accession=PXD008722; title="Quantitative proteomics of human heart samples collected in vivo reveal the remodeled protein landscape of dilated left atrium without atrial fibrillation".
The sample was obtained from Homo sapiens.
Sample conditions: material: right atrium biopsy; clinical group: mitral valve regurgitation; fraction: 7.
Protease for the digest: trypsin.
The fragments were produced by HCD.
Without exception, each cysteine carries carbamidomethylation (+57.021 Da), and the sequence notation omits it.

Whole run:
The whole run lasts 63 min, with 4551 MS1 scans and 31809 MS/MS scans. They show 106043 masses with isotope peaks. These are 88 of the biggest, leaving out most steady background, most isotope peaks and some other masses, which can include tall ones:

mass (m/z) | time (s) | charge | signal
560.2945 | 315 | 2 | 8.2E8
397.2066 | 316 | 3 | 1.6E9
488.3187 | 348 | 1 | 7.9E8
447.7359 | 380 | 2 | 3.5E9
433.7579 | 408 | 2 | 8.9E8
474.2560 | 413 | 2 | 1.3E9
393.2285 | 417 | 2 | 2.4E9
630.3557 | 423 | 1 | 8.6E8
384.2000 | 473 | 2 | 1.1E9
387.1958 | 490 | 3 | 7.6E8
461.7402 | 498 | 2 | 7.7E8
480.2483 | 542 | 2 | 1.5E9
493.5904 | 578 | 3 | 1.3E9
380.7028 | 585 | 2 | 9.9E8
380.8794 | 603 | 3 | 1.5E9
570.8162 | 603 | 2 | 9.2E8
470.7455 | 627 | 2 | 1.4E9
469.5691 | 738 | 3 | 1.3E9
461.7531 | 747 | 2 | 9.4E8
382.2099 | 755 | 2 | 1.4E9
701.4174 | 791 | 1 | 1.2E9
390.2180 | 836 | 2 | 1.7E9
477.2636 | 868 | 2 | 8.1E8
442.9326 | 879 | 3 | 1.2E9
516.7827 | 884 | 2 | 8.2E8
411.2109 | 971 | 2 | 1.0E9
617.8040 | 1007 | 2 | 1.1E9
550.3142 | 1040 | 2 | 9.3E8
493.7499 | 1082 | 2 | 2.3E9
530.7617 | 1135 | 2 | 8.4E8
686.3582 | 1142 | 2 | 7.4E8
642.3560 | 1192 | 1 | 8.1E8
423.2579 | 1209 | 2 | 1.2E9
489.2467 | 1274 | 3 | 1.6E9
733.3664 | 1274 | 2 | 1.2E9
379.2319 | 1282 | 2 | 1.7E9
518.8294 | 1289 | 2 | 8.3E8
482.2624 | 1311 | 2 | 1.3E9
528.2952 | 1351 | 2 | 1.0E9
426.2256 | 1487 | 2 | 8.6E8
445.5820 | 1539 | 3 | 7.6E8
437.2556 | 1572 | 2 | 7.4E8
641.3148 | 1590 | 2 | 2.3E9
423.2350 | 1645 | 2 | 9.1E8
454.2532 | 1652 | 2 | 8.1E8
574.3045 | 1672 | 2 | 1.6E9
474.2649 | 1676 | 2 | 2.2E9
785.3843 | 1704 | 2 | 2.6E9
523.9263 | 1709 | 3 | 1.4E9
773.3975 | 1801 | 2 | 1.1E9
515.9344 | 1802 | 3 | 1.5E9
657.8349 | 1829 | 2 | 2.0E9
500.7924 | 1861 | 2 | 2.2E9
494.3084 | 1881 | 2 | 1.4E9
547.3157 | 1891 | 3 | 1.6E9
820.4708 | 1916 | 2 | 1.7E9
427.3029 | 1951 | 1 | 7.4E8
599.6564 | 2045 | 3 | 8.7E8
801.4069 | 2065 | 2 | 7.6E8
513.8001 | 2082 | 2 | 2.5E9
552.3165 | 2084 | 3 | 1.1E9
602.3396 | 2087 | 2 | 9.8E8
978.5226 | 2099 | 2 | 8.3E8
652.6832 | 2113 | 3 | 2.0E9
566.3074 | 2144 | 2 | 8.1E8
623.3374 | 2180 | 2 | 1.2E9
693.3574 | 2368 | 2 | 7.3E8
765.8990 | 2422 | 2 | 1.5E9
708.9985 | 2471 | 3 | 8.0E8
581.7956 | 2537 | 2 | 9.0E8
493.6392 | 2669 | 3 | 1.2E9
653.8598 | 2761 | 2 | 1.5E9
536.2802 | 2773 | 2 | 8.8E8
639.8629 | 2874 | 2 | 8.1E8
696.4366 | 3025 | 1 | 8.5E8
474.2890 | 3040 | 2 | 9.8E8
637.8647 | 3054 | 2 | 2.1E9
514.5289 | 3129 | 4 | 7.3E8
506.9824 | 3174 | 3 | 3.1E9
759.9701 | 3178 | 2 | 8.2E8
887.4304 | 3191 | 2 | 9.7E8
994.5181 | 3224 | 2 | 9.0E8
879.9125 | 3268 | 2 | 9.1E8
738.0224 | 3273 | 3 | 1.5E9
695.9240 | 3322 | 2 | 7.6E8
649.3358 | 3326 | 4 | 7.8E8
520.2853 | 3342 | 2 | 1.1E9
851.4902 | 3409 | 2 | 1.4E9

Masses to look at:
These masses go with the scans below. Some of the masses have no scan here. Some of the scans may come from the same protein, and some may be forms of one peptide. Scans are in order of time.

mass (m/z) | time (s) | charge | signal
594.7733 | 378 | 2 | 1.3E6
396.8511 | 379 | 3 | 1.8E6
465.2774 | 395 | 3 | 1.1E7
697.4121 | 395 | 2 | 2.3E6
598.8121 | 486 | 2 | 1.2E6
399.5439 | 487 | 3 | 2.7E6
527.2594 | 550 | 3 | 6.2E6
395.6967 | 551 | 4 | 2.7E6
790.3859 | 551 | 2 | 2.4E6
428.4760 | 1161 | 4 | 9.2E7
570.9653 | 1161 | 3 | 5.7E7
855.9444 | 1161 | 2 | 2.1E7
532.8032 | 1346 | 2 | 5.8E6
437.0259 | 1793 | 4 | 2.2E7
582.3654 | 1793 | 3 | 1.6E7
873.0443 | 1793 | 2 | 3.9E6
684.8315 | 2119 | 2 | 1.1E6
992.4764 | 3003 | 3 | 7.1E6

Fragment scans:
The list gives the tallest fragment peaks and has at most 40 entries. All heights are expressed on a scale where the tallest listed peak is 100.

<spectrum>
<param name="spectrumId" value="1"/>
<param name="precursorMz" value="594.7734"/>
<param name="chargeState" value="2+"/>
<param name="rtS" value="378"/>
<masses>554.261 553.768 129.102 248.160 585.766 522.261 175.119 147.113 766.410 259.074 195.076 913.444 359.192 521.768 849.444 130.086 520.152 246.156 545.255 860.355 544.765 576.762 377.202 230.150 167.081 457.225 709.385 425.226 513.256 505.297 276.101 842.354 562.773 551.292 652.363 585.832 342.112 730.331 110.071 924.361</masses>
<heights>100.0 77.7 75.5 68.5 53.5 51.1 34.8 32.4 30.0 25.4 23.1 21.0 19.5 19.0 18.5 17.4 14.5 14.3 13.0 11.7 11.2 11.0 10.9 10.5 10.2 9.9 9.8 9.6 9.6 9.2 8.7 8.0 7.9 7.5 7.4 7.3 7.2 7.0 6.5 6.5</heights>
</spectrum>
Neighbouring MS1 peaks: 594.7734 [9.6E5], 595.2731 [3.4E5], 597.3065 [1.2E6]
Proposed peptide: QM(ox)M(ox)GGFKETK, secure
From: Protein kinase C and casein kinase substrate in neurons protein 2 (PACSIN2, Q9UNF0)
Labelled peaks:
  129.102 y1-H2O
  130.086 y1-NH3
  147.113 y1
  230.150 y2-H2O
  248.160 y2
  259.074 b2-NH3
  276.101 b2
  359.192 y3-H2O
  377.202 y3
  425.226 y8-CH4SO²⁺
  457.225 y8²⁺
  505.297 y4
  520.152 b5-NH3
  562.773 parent-CH4SO²⁺
  585.766 parent-H2O²⁺
  652.363 y5
  709.385 y6
  766.410 y7
  849.444 y8-CH4SO
  913.444 y8
  924.361 b8-NH3

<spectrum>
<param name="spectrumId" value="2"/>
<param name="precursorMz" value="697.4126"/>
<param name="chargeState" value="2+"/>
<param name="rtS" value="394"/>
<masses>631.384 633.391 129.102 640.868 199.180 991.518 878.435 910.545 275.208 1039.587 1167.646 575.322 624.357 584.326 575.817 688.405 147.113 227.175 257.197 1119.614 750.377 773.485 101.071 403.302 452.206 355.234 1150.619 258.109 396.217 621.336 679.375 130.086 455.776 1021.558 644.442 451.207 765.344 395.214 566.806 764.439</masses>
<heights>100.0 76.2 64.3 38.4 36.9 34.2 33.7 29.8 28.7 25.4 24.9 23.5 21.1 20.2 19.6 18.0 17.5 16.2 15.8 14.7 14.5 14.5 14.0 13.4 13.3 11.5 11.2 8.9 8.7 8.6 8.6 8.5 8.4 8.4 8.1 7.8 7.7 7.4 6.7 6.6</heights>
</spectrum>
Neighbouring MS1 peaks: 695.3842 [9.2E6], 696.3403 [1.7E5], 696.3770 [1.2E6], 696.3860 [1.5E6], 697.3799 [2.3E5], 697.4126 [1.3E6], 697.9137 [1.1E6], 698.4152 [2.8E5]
Proposed peptide: ILQEHEQIKKK, secure
From: Eukaryotic translation initiation factor 3 subunit A (EIF3A, Q14152)
Labelled peaks:
  101.071 imm. Q
  129.102 y1-H2O
  130.086 y1-NH3
  147.113 y1
  199.180 a2
  227.175 b2
  257.197 y2-H2O
  258.109 internal QE
  275.208 y2
  355.234 b3
  403.302 y3
  455.776 y7²⁺
  575.322 y9-H2O²⁺
  575.817 y9-NH3²⁺
  584.326 y9²⁺
  621.336 b5
  624.357 b10²⁺
  640.868 y10²⁺
  644.442 y5
  688.405 parent-H2O²⁺
  750.377 b6
  773.485 y6
  878.435 b7
  910.545 y7
  991.518 b8
  1039.587 y8
  1119.614 b9
  1150.619 y9-NH3
  1167.646 y9

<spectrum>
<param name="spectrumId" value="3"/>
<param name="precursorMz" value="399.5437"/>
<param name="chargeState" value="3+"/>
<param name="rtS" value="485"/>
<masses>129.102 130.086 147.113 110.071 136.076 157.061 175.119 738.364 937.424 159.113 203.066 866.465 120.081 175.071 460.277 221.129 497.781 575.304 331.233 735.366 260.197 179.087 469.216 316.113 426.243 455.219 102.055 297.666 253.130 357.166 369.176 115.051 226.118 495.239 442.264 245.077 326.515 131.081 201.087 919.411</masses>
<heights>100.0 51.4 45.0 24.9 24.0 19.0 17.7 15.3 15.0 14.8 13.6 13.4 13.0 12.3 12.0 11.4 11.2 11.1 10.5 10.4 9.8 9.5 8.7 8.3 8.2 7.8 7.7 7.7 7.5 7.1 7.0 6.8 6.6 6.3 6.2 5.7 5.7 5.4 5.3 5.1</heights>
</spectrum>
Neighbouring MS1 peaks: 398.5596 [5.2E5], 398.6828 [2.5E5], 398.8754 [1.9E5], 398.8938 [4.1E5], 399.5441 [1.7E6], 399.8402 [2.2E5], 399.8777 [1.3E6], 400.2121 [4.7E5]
Proposed peptide: SDKKYDEAIK, secure
From: N-alpha-acetyltransferase 15, NatA auxiliary subunit (NAA15, Q9BXJ9) (or a close relative)
Labelled peaks:
  102.055 imm. E
  129.102 y1-H2O
  130.086 y1-NH3
  136.076 imm. Y
  147.113 y1
  175.071 a2
  201.087 internal EA
  203.066 b2
  221.129 b4-H2O²⁺
  245.077 internal DE
  260.197 y2
  316.113 internal DEA
  331.233 y3
  369.176 b6²⁺
  442.264 y4-H2O
  460.277 y4
  469.216 b8²⁺
  497.781 y8²⁺
  575.304 y5
  738.364 y6
  866.465 y7
  919.411 b8-H2O
  937.424 b8

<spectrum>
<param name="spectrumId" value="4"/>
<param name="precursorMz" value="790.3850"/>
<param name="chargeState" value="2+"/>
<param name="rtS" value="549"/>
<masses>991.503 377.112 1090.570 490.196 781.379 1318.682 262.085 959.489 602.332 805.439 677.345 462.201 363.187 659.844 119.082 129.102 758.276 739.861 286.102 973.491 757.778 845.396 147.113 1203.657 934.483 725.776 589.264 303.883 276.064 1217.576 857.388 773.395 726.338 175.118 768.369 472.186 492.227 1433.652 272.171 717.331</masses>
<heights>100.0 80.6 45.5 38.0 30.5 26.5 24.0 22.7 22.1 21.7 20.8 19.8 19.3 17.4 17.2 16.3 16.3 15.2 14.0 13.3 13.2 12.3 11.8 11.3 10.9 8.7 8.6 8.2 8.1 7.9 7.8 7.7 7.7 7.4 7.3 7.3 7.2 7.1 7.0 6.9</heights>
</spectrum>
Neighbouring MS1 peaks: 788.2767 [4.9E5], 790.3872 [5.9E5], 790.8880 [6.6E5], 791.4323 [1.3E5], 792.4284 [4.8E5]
Proposed peptide: TCDLVGEKGKESEK, secure
From: Cation-dependent mannose-6-phosphate receptor (M6PR, P20645)
Labelled peaks:
  129.102 y1-H2O
  147.113 y1
  262.085 b2
  276.064 internal CD
  363.187 y3
  377.112 b3
  462.201 a4
  472.186 b4-H2O
  490.196 b4
  492.227 y4
  589.264 b5
  602.332 y11²⁺
  659.844 y12²⁺
  677.345 y6
  717.331 b13²⁺
  739.861 y13²⁺
  781.379 parent-H2O²⁺
  805.439 y7
  934.483 y8
  973.491 y9-H2O
  991.503 y9
  1090.570 y10
  1203.657 y11
  1217.576 b11
  1318.682 y12
  1433.652 b13

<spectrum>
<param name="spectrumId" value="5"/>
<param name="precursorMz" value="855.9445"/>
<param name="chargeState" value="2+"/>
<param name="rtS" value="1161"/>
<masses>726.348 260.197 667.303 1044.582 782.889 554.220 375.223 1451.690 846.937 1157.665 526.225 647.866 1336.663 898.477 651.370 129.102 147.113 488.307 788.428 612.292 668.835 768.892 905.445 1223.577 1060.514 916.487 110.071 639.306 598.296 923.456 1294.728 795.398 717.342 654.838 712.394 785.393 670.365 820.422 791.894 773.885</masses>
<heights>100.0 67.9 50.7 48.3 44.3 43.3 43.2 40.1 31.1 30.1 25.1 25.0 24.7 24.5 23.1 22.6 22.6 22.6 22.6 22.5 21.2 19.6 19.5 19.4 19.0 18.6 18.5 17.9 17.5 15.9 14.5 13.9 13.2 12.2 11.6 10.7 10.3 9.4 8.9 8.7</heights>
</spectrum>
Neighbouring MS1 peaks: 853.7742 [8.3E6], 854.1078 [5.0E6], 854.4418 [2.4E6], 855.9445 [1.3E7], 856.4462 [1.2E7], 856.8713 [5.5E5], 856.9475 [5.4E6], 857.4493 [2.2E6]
Proposed peptide: ASEEHLKQHYIDLK, secure
From: Putative nucleoside diphosphate kinase (NME2P1, O60361) (or a close relative)
Labelled peaks:
  110.071 imm. H
  129.102 y1-H2O
  147.113 y1
  260.197 y2
  375.223 y3
  488.307 y4
  526.225 a5
  554.220 b5
  612.292 b10²⁺
  639.306 a6
  647.866 y10²⁺
  651.370 y5
  667.303 b6
  668.835 b11²⁺
  717.342 b12-H2O²⁺
  726.348 b12²⁺
  773.885 b13-H2O²⁺
  782.889 b13²⁺
  788.428 y6
  795.398 b7
  820.422 y13²⁺
  846.937 parent-H2O²⁺
  898.477 y7-H2O
  905.445 b8-H2O
  916.487 y7
  923.456 b8
  1044.582 y8
  1060.514 b9
  1157.665 y9
  1223.577 b10
  1294.728 y10
  1336.663 b11
  1451.690 b12

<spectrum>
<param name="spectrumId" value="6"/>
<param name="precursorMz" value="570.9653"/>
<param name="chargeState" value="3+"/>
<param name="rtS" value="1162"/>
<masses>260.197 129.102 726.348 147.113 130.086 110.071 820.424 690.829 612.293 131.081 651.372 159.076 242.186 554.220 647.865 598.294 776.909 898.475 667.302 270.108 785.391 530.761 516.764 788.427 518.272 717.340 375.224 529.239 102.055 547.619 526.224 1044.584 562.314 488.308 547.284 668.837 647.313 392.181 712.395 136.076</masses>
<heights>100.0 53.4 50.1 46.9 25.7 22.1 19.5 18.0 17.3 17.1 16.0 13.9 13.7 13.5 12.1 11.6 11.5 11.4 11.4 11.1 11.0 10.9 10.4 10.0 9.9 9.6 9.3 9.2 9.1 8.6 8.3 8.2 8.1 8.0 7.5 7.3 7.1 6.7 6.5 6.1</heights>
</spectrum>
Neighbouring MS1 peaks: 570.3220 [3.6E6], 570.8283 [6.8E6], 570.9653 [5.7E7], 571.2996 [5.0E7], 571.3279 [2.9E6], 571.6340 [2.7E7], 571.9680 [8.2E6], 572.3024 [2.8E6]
Same neutral mass as scan 5, in a different charge state and at about the same time. The peaks in common include scan 5's y2, y3, y4, y5, y6, y8, y10²⁺ and y13²⁺.
Proposed peptide: ASEEHLKQHYIDLK, secure
From: Putative nucleoside diphosphate kinase (NME2P1, O60361) (or a close relative)
Labelled peaks:
  102.055 imm. E
  110.071 imm. H
  129.102 y1-H2O
  130.086 y1-NH3
  131.081 a2
  136.076 imm. Y
  147.113 y1
  159.076 b2
  242.186 y2-H2O
  260.197 y2
  270.108 b3-H2O
  375.224 y3
  392.181 internal YID
  488.308 y4
  518.272 y12³⁺
  526.224 a5
  529.239 internal HYID
  530.761 b9²⁺
  547.284 y13³⁺
  547.619 y13³⁺+i
  554.220 b5
  612.293 b10²⁺
  647.865 y10²⁺
  651.372 y5
  667.302 b6
  668.837 b11²⁺
  717.340 b12-H2O²⁺
  726.348 b12²⁺
  776.909 y12²⁺
  788.427 y6
  820.424 y13²⁺
  898.475 y7-H2O
  1044.584 y8

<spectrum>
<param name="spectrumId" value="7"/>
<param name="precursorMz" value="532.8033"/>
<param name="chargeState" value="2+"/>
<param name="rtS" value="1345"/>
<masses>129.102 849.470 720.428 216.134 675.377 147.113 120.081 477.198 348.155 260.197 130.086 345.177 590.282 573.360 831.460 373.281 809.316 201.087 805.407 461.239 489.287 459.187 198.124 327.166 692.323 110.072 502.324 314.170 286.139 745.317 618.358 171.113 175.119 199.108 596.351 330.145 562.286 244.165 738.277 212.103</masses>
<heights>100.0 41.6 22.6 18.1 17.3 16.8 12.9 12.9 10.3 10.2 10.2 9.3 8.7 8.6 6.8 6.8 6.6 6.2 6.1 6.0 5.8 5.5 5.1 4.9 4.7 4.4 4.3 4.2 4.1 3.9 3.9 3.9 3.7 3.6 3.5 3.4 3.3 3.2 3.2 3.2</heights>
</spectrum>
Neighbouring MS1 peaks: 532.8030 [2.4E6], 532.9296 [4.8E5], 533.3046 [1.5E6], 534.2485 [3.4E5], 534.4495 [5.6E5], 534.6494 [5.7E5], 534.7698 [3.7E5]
Proposed peptide: SKYSPELLK, secure
From: Integral membrane protein GPR137B (GPR137B, O60478)
Labelled peaks:
  129.102 y1-H2O
  130.086 y1-NH3
  147.113 y1
  198.124 b2-H2O
  199.108 b2-NH3
  216.134 b2
  260.197 y2
  330.145 internal YSP-H2O
  348.155 internal YSP
  373.281 y3
  477.198 internal YSPE
  489.287 y8²⁺
  502.324 y4
  692.323 b6
  805.407 b7
  831.460 y7-H2O
  849.470 y7
Probably mixed in: KM(ox)M(ox)ADEALGSGLVSR (3+), giving y1 175.119, y6 618.358, y7 675.377, b6 738.277, b7 809.316

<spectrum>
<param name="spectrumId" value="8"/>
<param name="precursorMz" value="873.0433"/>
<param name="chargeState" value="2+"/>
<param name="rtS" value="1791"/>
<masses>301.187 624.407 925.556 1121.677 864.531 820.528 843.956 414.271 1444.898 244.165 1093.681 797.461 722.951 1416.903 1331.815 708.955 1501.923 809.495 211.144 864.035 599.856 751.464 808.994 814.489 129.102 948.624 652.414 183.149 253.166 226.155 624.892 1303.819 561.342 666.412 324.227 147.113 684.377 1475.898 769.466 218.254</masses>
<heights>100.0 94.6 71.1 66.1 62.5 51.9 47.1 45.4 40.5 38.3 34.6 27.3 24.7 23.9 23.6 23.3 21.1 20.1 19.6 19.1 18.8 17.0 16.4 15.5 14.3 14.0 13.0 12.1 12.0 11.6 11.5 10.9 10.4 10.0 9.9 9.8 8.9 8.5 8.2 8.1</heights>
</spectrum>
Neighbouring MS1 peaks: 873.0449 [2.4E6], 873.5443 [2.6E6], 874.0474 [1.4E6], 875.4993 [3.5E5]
Proposed peptide: LRNVSNLKPVPLIGPK, secure
From: Saccharopine dehydrogenase-like oxidoreductase (SCCPDH, Q8NBX0)
Labelled peaks:
  129.102 y1-H2O
  147.113 y1
  183.149 internal PL-CO
  211.144 internal PL
  226.155 y2-H2O
  244.165 y2
  253.166 b2-NH3
  301.187 y3
  324.227 internal PLI
  414.271 y4
  561.342 b10²⁺
  624.407 y6
  666.412 b12²⁺
  684.377 b6
  722.951 b13²⁺
  751.464 b14²⁺
  769.466 a7
  797.461 b7
  820.528 y8
  864.035 parent-H2O²⁺
  864.531 parent-NH3²⁺
  925.556 b8
  948.624 y9
  1093.681 a10
  1121.677 b10
  1303.819 a12
  1331.815 b12
  1416.903 a13
  1444.898 b13
  1475.898 y14
  1501.923 b14

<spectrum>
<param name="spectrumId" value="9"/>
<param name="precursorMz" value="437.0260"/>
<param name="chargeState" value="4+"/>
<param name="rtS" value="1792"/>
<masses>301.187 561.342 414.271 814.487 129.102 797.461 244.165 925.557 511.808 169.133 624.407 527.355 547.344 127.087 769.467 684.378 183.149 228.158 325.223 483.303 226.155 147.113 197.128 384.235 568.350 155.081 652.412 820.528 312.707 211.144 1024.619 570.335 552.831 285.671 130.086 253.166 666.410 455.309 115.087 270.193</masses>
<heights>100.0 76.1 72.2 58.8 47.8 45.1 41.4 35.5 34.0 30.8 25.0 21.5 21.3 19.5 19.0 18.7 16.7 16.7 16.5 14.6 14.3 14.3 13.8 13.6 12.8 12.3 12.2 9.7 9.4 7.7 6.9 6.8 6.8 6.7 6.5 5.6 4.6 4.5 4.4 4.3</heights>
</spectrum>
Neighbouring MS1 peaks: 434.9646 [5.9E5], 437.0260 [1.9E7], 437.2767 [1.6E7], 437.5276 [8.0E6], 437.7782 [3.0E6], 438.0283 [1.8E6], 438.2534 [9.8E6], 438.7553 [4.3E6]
Same neutral mass as scan 8, in a different charge state and at about the same time. Recurring here: scan 8's b10²⁺, b12²⁺, y1, y2, y3, y4, y6 and y8.
Proposed peptide: LRNVSNLKPVPLIGPK, secure
From: Saccharopine dehydrogenase-like oxidoreductase (SCCPDH, Q8NBX0)
Labelled peaks:
  127.087 b2-NH3²⁺
  129.102 y1-H2O
  130.086 y1-NH3
  147.113 y1
  155.081 internal GP
  169.133 internal PV-CO
  183.149 internal PL-CO
  197.128 internal PV
  211.144 internal PL
  226.155 y2-H2O
  244.165 y2
  253.166 b2-NH3
  270.193 b2
  285.671 b5²⁺
  301.187 y3
  312.707 y6²⁺
  325.223 internal KPV
  384.235 b3
  414.271 y4
  455.309 a4
  483.303 b4
  511.808 b9²⁺
  527.355 y5
  552.831 b10-NH3²⁺
  561.342 b10²⁺
  570.335 b5
  624.407 y6
  666.410 b12²⁺
  684.378 b6
  769.467 a7
  797.461 b7
  820.528 y8
  925.557 b8

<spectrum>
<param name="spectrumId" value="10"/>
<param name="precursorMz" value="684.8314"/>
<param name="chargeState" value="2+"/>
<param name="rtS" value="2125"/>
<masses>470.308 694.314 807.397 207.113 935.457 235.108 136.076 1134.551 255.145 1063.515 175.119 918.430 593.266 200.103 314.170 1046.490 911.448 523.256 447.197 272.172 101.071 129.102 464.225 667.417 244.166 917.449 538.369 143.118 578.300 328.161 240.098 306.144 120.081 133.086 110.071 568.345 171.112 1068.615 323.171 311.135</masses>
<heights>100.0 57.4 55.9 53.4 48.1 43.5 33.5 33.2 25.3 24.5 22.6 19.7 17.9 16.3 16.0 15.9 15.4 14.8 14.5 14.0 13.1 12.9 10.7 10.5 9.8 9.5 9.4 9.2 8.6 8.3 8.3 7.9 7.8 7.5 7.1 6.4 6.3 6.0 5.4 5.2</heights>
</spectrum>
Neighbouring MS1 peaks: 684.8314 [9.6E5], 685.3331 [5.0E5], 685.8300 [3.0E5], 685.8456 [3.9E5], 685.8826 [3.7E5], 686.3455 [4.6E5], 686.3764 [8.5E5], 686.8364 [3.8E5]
Proposed peptide: AYAQQLTEW(diox)AR, probable
From: Protein kinase C and casein kinase substrate in neurons protein 2 (PACSIN2, Q9UNF0)
Labelled peaks:
  101.071 imm. Q
  136.076 imm. Y
  175.119 y1
  200.103 internal AQ
  207.113 a2
  235.108 b2
  306.144 b3
  328.161 internal AQQ
  447.197 y3-NH3
  464.225 y3
  523.256 y8-H2O²⁺
  593.266 y4
  694.314 y5
  807.397 y6
  917.449 y7-H2O
  918.430 y7-NH3
  935.457 y7
  1046.490 y8-NH3
  1063.515 y8
  1134.551 y9

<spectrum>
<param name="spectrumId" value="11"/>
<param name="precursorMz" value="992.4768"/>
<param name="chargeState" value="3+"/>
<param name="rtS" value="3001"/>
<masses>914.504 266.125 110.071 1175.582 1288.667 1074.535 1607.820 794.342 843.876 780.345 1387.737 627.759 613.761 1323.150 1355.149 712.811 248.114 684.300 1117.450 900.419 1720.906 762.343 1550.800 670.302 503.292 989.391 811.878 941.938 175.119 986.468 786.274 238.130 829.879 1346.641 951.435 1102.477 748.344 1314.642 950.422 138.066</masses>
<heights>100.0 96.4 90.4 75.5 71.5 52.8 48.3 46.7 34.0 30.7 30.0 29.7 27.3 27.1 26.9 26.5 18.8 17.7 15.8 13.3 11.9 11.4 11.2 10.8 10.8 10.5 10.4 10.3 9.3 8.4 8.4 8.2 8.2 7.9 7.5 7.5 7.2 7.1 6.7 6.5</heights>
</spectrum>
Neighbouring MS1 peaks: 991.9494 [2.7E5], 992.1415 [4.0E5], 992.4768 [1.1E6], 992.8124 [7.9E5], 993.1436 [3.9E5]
Proposed peptide: unknown

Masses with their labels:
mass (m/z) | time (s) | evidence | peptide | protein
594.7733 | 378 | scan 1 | QM(ox)M(ox)GGFKETK | PACSIN2
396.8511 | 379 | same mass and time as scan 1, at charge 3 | QM(ox)M(ox)GGFKETK | PACSIN2
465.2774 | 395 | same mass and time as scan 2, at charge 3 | ILQEHEQIKKK | EIF3A
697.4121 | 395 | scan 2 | ILQEHEQIKKK | EIF3A
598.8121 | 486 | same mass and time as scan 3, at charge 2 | SDKKYDEAIK | NAA15 (or a close relative)
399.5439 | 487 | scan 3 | SDKKYDEAIK | NAA15 (or a close relative)
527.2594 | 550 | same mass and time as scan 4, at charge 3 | TCDLVGEKGKESEK | M6PR
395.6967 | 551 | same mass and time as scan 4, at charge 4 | TCDLVGEKGKESEK | M6PR
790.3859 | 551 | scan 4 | TCDLVGEKGKESEK | M6PR
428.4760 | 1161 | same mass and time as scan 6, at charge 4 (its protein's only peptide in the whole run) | ASEEHLKQHYIDLK | NME2P1 (or a close relative) (rests on one peptide)
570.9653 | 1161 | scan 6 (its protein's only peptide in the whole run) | ASEEHLKQHYIDLK | NME2P1 (or a close relative) (rests on one peptide)
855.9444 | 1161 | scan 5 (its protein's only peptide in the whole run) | ASEEHLKQHYIDLK | NME2P1 (or a close relative) (rests on one peptide)
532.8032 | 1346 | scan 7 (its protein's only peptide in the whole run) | SKYSPELLK | GPR137B (rests on one peptide)
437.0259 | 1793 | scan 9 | LRNVSNLKPVPLIGPK | SCCPDH
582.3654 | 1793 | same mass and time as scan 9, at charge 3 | LRNVSNLKPVPLIGPK | SCCPDH
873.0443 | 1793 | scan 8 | LRNVSNLKPVPLIGPK | SCCPDH
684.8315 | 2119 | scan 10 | AYAQQLTEW(diox)AR | PACSIN2
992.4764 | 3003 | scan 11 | unlabelled | -

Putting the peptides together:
- Scans 1 and 10: 2 peptides of Protein kinase C and casein kinase substrate in neurons protein 2 (PACSIN2, Q9UNF0). These scans cover residues 54-64 and 123-132 of its 486 residues.